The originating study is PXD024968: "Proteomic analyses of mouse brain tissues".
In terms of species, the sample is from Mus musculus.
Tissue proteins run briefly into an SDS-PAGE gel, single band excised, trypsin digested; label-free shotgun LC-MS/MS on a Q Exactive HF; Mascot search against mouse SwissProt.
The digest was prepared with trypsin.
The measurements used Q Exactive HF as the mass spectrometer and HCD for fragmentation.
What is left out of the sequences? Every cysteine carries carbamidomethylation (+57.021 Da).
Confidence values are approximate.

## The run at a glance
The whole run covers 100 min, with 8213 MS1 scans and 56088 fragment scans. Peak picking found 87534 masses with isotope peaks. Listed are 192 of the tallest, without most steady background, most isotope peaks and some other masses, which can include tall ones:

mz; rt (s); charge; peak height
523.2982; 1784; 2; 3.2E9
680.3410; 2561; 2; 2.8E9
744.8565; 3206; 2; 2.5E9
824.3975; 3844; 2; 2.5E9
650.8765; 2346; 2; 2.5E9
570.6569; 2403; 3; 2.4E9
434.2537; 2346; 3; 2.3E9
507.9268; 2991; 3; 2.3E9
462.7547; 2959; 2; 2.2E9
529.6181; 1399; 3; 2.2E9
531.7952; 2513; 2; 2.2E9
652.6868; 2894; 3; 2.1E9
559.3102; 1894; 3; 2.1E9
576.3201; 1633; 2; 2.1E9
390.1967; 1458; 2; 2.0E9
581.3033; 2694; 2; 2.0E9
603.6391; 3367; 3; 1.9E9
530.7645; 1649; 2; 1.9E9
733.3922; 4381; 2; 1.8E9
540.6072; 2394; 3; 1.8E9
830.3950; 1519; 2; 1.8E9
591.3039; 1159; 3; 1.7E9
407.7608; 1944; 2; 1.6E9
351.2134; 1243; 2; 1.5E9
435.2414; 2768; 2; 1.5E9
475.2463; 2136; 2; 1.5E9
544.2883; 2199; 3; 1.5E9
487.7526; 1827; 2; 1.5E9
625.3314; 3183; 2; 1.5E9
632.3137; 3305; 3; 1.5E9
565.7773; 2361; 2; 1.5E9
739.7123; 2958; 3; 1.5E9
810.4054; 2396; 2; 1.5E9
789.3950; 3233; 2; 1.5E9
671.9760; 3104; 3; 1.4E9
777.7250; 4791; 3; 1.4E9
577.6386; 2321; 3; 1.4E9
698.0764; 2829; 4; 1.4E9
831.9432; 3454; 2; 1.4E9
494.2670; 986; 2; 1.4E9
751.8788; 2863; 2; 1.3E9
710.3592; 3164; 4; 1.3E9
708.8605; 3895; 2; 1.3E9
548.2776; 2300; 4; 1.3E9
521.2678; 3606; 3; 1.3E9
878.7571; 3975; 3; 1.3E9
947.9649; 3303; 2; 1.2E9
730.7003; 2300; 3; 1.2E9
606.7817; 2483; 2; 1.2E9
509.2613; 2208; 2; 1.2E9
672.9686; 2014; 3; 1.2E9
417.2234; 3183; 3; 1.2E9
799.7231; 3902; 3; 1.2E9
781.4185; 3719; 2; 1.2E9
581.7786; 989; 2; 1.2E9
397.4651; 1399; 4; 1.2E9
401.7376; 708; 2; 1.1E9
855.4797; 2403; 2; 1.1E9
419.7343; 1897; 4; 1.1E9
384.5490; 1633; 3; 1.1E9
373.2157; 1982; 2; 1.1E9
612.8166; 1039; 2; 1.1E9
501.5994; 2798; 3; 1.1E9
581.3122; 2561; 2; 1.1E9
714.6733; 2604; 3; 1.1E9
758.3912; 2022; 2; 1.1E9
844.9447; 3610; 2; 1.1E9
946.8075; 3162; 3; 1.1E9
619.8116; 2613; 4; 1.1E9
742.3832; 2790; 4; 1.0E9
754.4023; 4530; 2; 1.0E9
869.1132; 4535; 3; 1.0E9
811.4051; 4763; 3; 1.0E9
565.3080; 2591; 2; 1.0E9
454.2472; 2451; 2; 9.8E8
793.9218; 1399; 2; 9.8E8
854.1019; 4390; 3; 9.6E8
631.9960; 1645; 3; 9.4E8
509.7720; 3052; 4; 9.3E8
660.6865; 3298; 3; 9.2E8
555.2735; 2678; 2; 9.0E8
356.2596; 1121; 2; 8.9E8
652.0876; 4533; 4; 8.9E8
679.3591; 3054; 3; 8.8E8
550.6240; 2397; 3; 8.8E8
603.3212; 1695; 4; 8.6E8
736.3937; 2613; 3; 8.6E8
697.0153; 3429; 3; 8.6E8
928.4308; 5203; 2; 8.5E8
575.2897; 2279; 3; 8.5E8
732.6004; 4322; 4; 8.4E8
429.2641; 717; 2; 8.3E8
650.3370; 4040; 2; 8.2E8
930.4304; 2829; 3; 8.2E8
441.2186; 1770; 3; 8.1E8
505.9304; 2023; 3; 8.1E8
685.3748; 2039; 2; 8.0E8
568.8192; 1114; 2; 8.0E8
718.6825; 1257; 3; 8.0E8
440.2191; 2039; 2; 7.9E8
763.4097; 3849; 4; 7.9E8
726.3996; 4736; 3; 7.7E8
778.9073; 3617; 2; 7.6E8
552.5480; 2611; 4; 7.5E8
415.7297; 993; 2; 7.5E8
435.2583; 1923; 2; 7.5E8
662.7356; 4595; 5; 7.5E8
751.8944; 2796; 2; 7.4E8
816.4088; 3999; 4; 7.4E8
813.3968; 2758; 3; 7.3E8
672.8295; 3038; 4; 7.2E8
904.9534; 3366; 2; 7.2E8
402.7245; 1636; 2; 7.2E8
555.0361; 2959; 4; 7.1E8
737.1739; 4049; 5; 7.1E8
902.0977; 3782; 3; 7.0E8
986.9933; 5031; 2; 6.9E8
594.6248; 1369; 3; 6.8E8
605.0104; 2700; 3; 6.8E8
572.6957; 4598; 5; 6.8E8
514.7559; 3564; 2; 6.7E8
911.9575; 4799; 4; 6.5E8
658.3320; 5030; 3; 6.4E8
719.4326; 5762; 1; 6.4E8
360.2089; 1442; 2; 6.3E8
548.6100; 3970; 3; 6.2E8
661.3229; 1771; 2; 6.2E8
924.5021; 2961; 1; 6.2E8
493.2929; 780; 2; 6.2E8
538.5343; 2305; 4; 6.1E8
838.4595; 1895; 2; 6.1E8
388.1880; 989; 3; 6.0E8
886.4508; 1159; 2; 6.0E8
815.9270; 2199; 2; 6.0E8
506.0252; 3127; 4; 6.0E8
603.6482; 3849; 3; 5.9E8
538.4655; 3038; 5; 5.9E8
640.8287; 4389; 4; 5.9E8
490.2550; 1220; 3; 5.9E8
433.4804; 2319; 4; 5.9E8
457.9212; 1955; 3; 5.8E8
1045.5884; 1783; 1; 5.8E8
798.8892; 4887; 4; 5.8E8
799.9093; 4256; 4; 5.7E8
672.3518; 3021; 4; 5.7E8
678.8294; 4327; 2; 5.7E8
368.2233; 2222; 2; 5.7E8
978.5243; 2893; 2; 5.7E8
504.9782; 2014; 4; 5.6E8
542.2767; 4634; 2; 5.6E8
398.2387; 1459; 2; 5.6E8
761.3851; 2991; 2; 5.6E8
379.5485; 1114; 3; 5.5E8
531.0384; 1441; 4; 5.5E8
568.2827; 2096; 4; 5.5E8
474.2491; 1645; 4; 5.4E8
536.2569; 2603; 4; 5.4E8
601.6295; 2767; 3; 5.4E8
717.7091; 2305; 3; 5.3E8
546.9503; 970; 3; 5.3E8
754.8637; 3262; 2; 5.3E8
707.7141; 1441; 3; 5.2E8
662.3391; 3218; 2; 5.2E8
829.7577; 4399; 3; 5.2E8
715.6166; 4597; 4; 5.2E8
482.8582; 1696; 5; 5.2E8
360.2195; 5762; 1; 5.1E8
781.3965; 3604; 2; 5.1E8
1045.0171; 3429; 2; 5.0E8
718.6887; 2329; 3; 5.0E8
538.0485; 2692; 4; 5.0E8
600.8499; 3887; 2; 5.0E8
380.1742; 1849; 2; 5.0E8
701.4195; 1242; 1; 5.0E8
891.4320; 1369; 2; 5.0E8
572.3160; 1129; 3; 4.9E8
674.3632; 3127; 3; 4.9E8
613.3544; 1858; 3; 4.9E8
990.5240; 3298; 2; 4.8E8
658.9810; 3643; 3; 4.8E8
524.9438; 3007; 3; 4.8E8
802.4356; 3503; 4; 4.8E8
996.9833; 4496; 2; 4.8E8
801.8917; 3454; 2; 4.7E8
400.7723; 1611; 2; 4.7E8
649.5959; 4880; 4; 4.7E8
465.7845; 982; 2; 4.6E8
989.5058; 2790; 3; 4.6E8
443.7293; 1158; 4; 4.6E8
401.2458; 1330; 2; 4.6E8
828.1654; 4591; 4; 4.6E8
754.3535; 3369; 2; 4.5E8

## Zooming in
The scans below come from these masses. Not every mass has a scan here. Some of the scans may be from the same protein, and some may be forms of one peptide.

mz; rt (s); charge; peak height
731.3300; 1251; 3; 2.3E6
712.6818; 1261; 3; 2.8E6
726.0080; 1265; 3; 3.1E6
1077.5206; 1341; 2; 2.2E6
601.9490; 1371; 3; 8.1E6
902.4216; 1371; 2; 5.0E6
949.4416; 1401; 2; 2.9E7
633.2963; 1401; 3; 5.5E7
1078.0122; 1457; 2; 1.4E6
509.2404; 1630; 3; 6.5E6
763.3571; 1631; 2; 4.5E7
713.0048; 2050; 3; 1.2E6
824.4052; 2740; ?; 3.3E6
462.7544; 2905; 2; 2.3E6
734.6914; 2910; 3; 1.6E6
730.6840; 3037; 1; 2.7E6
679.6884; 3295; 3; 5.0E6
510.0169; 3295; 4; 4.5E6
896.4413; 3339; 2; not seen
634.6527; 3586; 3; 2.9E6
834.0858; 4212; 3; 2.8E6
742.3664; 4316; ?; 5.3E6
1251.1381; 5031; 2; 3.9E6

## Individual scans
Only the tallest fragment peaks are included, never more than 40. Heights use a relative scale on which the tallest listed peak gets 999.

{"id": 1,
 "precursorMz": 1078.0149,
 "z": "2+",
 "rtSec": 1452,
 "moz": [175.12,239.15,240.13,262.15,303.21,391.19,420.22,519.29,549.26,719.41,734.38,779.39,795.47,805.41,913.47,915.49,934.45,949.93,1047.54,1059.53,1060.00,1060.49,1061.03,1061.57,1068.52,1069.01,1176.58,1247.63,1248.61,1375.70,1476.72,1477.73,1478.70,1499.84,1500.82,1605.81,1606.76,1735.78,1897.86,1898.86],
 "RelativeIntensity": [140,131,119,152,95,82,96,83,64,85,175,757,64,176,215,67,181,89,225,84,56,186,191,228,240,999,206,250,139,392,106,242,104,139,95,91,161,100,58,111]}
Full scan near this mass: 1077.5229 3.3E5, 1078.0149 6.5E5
Hits:
1) QKYEETQ(deam)AELEASQKESR (good, 90%)
Marked peaks: 175.12 y1 | 262.15 y2 | 391.19 y3 | 519.29 y4 | 734.38 y6 | 805.41 y7 | 934.45 y8 | 1047.54 y9 | 1176.58 y10 | 1247.63 y11 | 1606.76 y14 | 1735.78 y15 | 1898.86 y16 | 949.93 y16^2 | 420.22 b3 | 549.26 b4 | 239.15 b2-18 | 240.13 b2-17 | 1069.01 precursor-18^2

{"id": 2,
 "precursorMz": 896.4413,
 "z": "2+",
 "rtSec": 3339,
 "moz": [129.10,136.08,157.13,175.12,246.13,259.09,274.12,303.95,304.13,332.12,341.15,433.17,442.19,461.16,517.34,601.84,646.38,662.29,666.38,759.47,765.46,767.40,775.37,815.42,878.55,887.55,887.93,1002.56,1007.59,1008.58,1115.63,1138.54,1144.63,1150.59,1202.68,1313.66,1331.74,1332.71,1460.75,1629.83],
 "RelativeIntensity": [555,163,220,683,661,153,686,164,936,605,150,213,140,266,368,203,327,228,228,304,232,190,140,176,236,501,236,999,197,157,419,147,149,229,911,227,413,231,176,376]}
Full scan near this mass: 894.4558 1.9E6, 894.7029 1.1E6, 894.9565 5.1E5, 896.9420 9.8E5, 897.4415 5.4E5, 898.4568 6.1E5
Hits:
1) N(-nh3)AYEESLDQLETLKR (fair, 70%)
Marked peaks: 175.12 y1 | 517.34 y4 | 646.38 y5 | 759.47 y6 | 887.55 y7 | 1002.56 y8 | 1115.63 y9 | 1202.68 y10 | 601.84 y10^2 | 1331.74 y11 | 1460.75 y12 | 332.12 b3 | 461.16 b4 | 304.13 a3 | 433.17 a4 | 887.93 precursor-17^2 | 259.09 internal-EE | 136.08 Y immonium

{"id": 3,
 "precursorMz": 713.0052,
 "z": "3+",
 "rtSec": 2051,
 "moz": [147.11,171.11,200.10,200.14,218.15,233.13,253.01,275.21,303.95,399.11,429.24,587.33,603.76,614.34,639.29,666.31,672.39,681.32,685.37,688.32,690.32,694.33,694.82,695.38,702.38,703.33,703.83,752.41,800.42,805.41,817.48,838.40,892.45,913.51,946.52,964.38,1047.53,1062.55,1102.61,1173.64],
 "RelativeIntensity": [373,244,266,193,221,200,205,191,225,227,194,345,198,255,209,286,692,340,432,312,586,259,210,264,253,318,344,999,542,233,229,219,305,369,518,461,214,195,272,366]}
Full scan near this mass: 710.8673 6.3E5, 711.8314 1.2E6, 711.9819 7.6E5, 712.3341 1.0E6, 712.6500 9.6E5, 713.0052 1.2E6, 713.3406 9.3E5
Hits:
1) YGNKPEDCPYLWAHMKK (good, 90%)
Marked peaks: 147.11 y1 | 275.21 y2 | 614.34 y5 | 800.42 y6 | 913.51 y7 | 964.38 b8

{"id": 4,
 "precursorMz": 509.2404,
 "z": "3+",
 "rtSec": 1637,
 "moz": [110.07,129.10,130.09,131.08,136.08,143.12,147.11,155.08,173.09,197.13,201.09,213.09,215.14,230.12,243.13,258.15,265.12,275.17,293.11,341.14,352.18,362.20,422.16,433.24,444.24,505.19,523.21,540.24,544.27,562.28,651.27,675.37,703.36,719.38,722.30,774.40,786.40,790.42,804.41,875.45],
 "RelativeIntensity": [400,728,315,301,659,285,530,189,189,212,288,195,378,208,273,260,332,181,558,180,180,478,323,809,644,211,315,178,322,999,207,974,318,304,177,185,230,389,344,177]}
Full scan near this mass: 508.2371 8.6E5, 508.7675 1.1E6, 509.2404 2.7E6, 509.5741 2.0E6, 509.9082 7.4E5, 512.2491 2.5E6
Hits:
1) YEETQAELEASQK (firm, 99%)
Marked peaks: 147.11 y1 | 275.17 y2 | 362.20 y3 | 433.24 y4 | 562.28 y5 | 675.37 y6 | 804.41 y7 | 875.45 y8 | 293.11 b2 | 422.16 b3 | 523.21 b4 | 651.27 b5 | 722.30 b6 | 129.10 y1-18 | 130.09 y1-17 | 258.15 y2-17 | 173.09 y3-17^2 | 544.27 y5-18 | 786.40 y7-18 | 505.19 b4-18 | 265.12 a2 | 201.09 internal-AE | 215.14 internal-EL-28 | 230.12 internal-TQ | 243.13 internal-EL | 136.08 Y immonium

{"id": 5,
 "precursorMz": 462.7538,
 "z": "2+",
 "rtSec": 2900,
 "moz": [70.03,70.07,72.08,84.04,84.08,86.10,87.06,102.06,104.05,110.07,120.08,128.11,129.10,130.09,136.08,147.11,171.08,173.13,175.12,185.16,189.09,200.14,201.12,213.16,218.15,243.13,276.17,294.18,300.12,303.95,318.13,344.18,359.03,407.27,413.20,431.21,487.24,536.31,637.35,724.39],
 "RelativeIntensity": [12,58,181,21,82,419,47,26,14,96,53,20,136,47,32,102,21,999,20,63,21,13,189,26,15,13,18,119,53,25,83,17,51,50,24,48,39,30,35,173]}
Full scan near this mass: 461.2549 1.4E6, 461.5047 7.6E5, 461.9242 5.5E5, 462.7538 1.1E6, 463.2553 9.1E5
Hits:
1) SLSTELFK (tentative, 50%)
2) SLSTEIFK (tentative, 50%)
Marked peaks under the best match: 147.11 y1 | 294.18 y2 | 407.27 y3 | 536.31 y4 | 637.35 y5 | 724.39 y6 | 201.12 b2 | 129.10 y1-18 | 130.09 y1-17 | 276.17 y2-18 | 173.13 a2 | 171.08 internal-ST-18 | 189.09 internal-ST | 243.13 internal-EL | 300.12 internal-STE-18 | 318.13 internal-STE | 344.18 internal-TEL | 431.21 internal-LSTE | 84.04 E-18 immonium | 84.08 K-17 immonium | 86.10 L/I immonium | 102.06 E immonium | 120.08 F immonium

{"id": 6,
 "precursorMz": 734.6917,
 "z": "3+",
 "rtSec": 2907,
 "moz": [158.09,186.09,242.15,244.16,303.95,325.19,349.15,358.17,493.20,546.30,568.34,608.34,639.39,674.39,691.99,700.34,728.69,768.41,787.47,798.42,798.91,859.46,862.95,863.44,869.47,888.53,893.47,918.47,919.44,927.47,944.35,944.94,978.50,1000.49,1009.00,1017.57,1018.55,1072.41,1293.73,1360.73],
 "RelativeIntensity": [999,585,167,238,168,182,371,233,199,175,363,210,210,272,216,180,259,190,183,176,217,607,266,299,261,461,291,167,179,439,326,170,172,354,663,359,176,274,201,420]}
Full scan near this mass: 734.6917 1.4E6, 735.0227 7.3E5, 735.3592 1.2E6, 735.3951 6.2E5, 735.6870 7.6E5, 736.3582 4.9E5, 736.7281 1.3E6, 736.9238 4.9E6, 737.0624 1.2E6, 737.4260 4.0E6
Hits:
1) NAYEESLDQLETLKRENK plus a sodium ion in place of a proton (+21.982 Da), site not determined (good, 90%)
Marked peaks: 546.30 y4 | 674.39 y5 | 787.47 y6 | 888.53 y7 | 1017.57 y8 | 798.42 y13^2 | 862.95 y14^2 | 927.47 y15^2 | 1009.00 y16^2 | 186.09 b2 | 349.15 b3 | 944.35 b8 | 1072.41 b9 | 918.47 y15-18^2 | 1000.49 y16-17^2 | 158.09 a2 | 728.69 precursor-18^3 | 242.15 internal-QL

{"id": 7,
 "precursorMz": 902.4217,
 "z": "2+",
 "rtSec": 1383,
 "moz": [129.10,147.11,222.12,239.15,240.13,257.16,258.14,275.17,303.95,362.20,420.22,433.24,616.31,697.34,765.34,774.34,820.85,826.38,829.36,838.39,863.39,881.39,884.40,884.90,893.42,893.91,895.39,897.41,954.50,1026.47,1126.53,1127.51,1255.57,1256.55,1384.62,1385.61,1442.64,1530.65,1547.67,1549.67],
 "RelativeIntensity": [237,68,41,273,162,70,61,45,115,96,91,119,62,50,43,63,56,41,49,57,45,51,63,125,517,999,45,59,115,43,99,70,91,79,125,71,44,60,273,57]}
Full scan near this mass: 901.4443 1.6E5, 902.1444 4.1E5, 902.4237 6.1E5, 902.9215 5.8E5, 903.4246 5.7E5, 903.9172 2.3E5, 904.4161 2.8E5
Relative to scan 4, this peptide measures about 278.13 Da heavier. Shared peaks include scan 4's y1, y2, y3 and y4.
Hits:
1) QKYEETQAELEASQK with a sodium ion in place of a proton (+21.982 Da) (unlocalised) (good, 90%)
Marked peaks: 147.11 y1 | 275.17 y2 | 362.20 y3 | 433.24 y4 | 697.34 y6 | 826.38 y7 | 1126.53 y10 | 1255.57 y11 | 1384.62 y12 | 1547.67 y13 | 774.34 y13^2 | 838.39 y14^2 | 257.16 b2 | 420.22 b3 | 1442.64 b12 | 765.34 b13^2 | 829.36 b14^2 | 129.10 y1-18 | 258.14 y2-17 | 1530.65 y13-17 | 239.15 b2-18 | 240.13 b2-17 | 820.85 b14-17^2 | 893.42 precursor-18^2 | 893.91 precursor-17^2

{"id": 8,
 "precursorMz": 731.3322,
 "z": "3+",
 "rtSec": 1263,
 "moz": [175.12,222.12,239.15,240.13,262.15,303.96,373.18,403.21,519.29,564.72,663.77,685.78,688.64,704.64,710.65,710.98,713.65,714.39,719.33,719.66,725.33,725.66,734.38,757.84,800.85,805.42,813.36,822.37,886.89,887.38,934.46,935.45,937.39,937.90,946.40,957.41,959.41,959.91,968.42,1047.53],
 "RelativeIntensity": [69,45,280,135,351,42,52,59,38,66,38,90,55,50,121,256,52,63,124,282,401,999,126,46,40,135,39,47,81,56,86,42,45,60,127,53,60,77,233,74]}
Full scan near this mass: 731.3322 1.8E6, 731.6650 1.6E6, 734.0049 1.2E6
Against scan 1, the neutral mass is about 36.96 Da heavier. The peaks in common include scan 1's y1, y2, y4, y6, y7, y8 and y9. Shifted by that mass, divided by the ion's charge: that scan's y16^2 to 968.42.
Hits:
1) QKYEETQAELEASQKESR with a calcium ion in place of two protons (+37.947 Da); the site is not settled (good, 90%)
Marked peaks: 175.12 y1 | 262.15 y2 | 519.29 y4 | 734.38 y6 | 805.42 y7 | 403.21 y7^2 | 934.46 y8 | 1047.53 y9 | 757.84 y13^2 | 822.37 y14^2 | 886.89 y15^2 | 968.42 y16^2 | 688.64 y17^3 | 373.18 y3-18 | 813.36 y14-18^2 | 959.41 y16-18^2 | 959.91 y16-17^2 | 239.15 b2-18 | 240.13 b2-17 | 564.72 b9-17^2 | 685.78 b11-17^2 | 957.41 b16-17^2 | 725.33 precursor-18^3 | 725.66 precursor-17^3

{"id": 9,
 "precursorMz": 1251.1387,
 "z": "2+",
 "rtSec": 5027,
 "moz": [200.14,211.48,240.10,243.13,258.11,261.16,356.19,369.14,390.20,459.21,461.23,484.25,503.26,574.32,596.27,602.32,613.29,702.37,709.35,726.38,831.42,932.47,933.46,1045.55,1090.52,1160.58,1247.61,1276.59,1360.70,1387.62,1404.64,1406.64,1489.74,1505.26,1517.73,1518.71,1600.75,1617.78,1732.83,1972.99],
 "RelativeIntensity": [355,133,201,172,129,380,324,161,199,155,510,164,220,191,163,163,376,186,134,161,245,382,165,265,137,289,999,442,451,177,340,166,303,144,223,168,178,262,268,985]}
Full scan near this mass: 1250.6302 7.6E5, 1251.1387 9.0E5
Hits:
1) RENKNLQQEISDLTEQIAEGGK with an M+1 precursor (good, 95%)
Marked peaks: 261.16 y3 | 390.20 y4 | 461.23 y5 | 574.32 y6 | 702.37 y7 | 831.42 y8 | 932.47 y9 | 1045.55 y10 | 1160.58 y11 | 1247.61 y12 | 1360.70 y13 | 1489.74 y14 | 1617.78 y15 | 1972.99 y18 | 1600.75 y15-17 | 240.10 internal-QE-18 | 243.13 internal-EI | 258.11 internal-QE | 356.19 internal-NLQ | 459.21 internal-DLTE | 484.25 internal-NLQQ

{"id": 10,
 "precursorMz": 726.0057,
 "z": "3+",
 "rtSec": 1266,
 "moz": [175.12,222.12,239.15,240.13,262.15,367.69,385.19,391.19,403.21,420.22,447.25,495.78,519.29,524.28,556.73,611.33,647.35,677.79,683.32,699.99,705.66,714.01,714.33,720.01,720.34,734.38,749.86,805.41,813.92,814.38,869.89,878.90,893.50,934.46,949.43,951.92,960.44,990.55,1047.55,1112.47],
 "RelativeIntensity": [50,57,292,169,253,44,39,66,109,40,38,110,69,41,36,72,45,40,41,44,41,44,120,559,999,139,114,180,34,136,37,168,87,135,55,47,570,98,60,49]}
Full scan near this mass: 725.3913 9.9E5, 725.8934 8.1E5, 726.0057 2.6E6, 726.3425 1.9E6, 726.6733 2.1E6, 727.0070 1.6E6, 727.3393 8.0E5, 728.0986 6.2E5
Relative to scan 7, the neutral mass is about 372.17 Da heavier. Recurring here: that scan's b3. Moved by the same mass, divided by the ion's charge: scan 7's y1 to 519.29 (y4 here), y2 to 647.35 (y5 here), y3 to 734.38 (y6 here), y4 to 805.41 (y7 here), y13^2 to 960.44 (y16^2 here).
Hits:
1) QKYEETQAELEASQKESR + a sodium ion in place of a proton (+21.982 Da) (site open) (good, 90%)
Marked peaks: 175.12 y1 | 262.15 y2 | 391.19 y3 | 519.29 y4 | 647.35 y5 | 734.38 y6 | 367.69 y6^2 | 805.41 y7 | 403.21 y7^2 | 934.46 y8 | 1047.55 y9 | 524.28 y9^2 | 749.86 y13^2 | 814.38 y14^2 | 878.90 y15^2 | 960.44 y16^2 | 683.32 y17^3 | 420.22 b3 | 869.89 y15-18^2 | 951.92 y16-17^2 | 239.15 b2-18 | 240.13 b2-17 | 1112.47 b9-17 | 556.73 b9-17^2 | 677.79 b11-17^2 | 949.43 b16-17^2 | 720.01 precursor-18^3 | 720.34 precursor-17^3

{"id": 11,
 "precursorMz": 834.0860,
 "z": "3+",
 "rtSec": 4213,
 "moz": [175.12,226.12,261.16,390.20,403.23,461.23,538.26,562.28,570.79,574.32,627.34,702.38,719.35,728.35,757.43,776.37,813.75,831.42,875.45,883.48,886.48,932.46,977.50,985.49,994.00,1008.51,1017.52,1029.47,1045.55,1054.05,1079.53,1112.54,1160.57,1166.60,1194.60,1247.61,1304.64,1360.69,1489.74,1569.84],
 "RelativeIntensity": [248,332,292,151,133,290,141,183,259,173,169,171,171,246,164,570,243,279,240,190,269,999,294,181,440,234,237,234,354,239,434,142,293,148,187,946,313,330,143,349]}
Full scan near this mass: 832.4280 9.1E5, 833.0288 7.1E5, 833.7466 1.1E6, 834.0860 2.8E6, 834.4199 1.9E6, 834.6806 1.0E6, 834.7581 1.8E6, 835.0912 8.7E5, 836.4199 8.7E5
Hits:
1) RENKNLQQEISDLTEQIAEGGK (good, 90%)
Marked peaks: 261.16 y3 | 390.20 y4 | 461.23 y5 | 574.32 y6 | 702.38 y7 | 831.42 y8 | 932.46 y9 | 1045.55 y10 | 1160.57 y11 | 1247.61 y12 | 1360.69 y13 | 1489.74 y14 | 883.48 b7 | 570.79 b9^2 | 627.34 b10^2 | 562.28 b9-17^2
Likely also present: TNHLVTVEGGWPQFGVGAEICAR (3+, m/z 833.41): 175.12 y1 | 719.35 y6 | 776.37 y7 | 1008.51 b10 | 1079.53 y10 | 1304.64 y12

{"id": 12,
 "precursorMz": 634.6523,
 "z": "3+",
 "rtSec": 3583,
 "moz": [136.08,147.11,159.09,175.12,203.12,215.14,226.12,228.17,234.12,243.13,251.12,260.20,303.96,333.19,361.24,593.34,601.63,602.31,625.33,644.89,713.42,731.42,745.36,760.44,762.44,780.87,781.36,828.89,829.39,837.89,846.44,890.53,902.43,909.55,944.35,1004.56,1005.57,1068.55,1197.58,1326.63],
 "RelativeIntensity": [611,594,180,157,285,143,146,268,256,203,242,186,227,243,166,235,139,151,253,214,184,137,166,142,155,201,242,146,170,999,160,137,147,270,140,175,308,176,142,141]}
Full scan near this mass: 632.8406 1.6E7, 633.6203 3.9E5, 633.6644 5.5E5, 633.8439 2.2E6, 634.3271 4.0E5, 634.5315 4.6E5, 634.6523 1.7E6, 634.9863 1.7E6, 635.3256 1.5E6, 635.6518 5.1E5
Hits:
1) VKNAYEESLDQLETLK with a sodium ion in place of a proton (+21.982 Da); the site is not settled (good, 90%)
Marked peaks: 147.11 y1 | 260.20 y2 | 361.24 y3 | 731.42 y6 | 1068.55 y9 | 1326.63 y11 | 745.36 y12^2 | 780.87 y13^2 | 837.89 y14^2 | 601.63 y15^3 | 228.17 b2 | 713.42 y6-18 | 828.89 y14-18^2 | 215.14 internal-TL | 243.13 internal-LE | 136.08 Y immonium | 829.39 y14-18^2 13C

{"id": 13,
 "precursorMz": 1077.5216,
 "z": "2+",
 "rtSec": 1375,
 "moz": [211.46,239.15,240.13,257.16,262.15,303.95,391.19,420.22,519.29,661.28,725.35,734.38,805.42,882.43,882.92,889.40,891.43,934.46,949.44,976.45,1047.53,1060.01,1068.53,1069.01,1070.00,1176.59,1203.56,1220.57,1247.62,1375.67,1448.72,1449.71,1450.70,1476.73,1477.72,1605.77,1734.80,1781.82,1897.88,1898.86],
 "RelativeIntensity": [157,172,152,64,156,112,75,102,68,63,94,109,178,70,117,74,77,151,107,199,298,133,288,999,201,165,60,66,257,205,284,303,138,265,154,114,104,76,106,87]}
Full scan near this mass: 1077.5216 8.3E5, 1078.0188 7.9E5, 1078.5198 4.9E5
Relative to scan 1, the neutral mass is about 0.99 Da lighter. Recurring here: that scan's y3, y4, y6, y7, y8, y9, y10 and y11. Shifted by that mass, divided by the ion's charge: scan 1's y14 to 1605.77, y15 to 1734.80, y16 to 1897.88, y16^2 to 949.44.
Hits:
1) QKYEETQAELEASQKESR (firm, 99%)
Marked peaks: 262.15 y2 | 391.19 y3 | 519.29 y4 | 734.38 y6 | 805.42 y7 | 934.46 y8 | 1047.53 y9 | 1176.59 y10 | 1247.62 y11 | 1375.67 y12 | 1476.73 y13 | 1605.77 y14 | 1734.80 y15 | 1897.88 y16 | 949.44 y16^2 | 257.16 b2 | 420.22 b3 | 1220.57 b10 | 882.43 b15^2 | 239.15 b2-18 | 240.13 b2-17 | 661.28 b5-17 | 889.40 b7-18 | 1203.56 b10-17 | 1068.53 precursor-18^2 | 1069.01 precursor-17^2

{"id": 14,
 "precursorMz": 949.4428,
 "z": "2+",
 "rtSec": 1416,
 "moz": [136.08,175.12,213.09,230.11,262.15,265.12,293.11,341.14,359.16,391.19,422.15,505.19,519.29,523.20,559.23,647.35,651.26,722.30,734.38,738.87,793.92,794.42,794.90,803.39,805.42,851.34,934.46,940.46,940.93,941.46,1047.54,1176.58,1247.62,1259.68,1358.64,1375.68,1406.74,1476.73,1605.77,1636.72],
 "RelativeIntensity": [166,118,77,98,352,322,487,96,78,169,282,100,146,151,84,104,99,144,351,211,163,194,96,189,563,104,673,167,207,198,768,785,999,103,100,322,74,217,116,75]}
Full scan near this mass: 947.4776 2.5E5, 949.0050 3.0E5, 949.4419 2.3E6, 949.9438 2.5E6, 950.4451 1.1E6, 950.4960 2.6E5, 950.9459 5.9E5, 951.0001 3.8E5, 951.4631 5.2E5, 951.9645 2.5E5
Relative to scan 13, this peptide measures about 256.16 Da lighter. Shared peaks include scan 13's y7, y8, y9, y10, y11, y12, y13 and y14.
Hits:
1) YEETQAELEASQKESR (firm, 99%)
Marked peaks: 175.12 y1 | 262.15 y2 | 391.19 y3 | 519.29 y4 | 647.35 y5 | 734.38 y6 | 805.42 y7 | 934.46 y8 | 1047.54 y9 | 1176.58 y10 | 1247.62 y11 | 1375.68 y12 | 1476.73 y13 | 738.87 y13^2 | 1605.77 y14 | 803.39 y14^2 | 293.11 b2 | 422.15 b3 | 523.20 b4 | 651.26 b5 | 722.30 b6 | 851.34 b7 | 1636.72 b14 | 505.19 b4-18 | 265.12 a2 | 940.93 precursor-17^2 | 230.11 internal-TQ | 341.14 internal-ETQ-18 | 359.16 internal-ETQ | 136.08 Y immonium

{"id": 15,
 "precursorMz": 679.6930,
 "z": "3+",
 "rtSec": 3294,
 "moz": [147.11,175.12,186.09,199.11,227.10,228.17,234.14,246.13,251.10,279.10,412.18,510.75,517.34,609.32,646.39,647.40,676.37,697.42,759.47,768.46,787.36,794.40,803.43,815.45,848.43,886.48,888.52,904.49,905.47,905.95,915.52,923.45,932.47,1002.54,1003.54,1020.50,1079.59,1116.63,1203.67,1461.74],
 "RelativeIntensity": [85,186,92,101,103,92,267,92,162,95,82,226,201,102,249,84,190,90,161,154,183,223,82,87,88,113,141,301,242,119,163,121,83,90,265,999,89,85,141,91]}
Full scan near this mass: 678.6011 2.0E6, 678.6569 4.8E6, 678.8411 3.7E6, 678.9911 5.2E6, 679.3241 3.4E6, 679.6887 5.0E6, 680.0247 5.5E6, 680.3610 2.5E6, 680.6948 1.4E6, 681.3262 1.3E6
Relative to scan 12, this peptide measures about 135.12 Da heavier. The peaks in common include that scan's b2. Shifted by that mass, divided by the ion's charge: that scan's y9 to 1203.67 (y10 here), y11 to 1461.74 (y12 here), y13^2 to 848.43 (y14^2 here).
Hits:
1) VKNAYEESLDQ(deam)LETLKR (good, 90%)
Marked peaks: 175.12 y1 | 517.34 y4 | 646.39 y5 | 759.47 y6 | 888.52 y7 | 1003.54 y8 | 1116.63 y9 | 1203.67 y10 | 1461.74 y12 | 848.43 y14^2 | 228.17 b2 | 923.45 b16-17^2

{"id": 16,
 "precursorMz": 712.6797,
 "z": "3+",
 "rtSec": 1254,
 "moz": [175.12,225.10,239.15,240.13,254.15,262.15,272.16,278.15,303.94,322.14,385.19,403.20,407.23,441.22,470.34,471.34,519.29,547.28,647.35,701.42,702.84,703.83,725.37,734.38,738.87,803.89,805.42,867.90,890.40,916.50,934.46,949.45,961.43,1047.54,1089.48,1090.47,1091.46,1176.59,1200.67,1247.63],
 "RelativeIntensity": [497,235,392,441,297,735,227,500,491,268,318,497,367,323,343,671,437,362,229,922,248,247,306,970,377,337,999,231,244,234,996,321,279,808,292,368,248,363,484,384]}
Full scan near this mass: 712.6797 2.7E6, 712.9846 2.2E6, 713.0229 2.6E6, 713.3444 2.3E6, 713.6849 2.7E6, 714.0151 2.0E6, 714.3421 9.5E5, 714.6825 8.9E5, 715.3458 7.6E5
Hits: no reliable match

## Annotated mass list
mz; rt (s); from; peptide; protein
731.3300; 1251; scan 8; QKYEETQAELEASQKESR, carrying a calcium ion in place of two protons (+37.947 Da) at an undetermined site; Myh4
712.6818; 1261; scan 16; unlabelled; -
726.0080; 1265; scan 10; QKYEETQAELEASQKESR, carrying a sodium ion in place of a proton (+21.982 Da) at an undetermined site; Myh4
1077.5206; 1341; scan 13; QKYEETQAELEASQKESR; Myh4
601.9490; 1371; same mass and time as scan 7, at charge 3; QKYEETQAELEASQK + a sodium ion in place of a proton (+21.982 Da) (site open); Myh4
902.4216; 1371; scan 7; QKYEETQAELEASQK with a sodium ion in place of a proton (+21.982 Da) (unlocalised); Myh4
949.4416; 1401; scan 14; YEETQAELEASQKESR; Myh4
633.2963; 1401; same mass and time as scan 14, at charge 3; YEETQAELEASQKESR; Myh4
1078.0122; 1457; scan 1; QKYEETQ(deam)AELEASQKESR; Myh4
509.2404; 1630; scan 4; YEETQAELEASQK; Myh4
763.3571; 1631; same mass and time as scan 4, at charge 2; YEETQAELEASQK; Myh4
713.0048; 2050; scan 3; YGNKPEDCPYLWAHMKK; Agl
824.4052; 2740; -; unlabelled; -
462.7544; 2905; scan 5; SLSTELFK (I or L uncertain); Myh4 (or a close relative)
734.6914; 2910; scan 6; NAYEESLDQLETLKRENK, carrying a sodium ion in place of a proton (+21.982 Da) at an undetermined site; Myh4 (or a close relative)
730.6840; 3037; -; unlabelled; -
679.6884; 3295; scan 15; VKNAYEESLDQ(deam)LETLKR; Myh4
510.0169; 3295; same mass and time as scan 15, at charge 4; VKNAYEESLDQ(deam)LETLKR; Myh4
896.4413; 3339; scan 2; N(-nh3)AYEESLDQLETLKR (uncertain); Myh4 (or a close relative), if the peptide is right
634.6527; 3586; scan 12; VKNAYEESLDQLETLK, carrying a sodium ion in place of a proton (+21.982 Da) at an undetermined site; Myh4
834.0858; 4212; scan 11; RENKNLQQEISDLTEQIAEGGK; Myh4 (or a close relative)
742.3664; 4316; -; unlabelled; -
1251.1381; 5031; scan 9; RENKNLQQEISDLTEQIAEGGK with an M+1 precursor; Myh4 (or a close relative)

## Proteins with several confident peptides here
- Scans 1, 4, 5, 6, 7, 8, 9, 10, 11, 12, 13, 14 and 15: 9 peptides of Myosin-4 (Myh4, Q5SX39). These scans cover residues 1462-1525 of its 1939 residues. 3 of the peptides could also come from a close relative. Scan 2 may belong here too.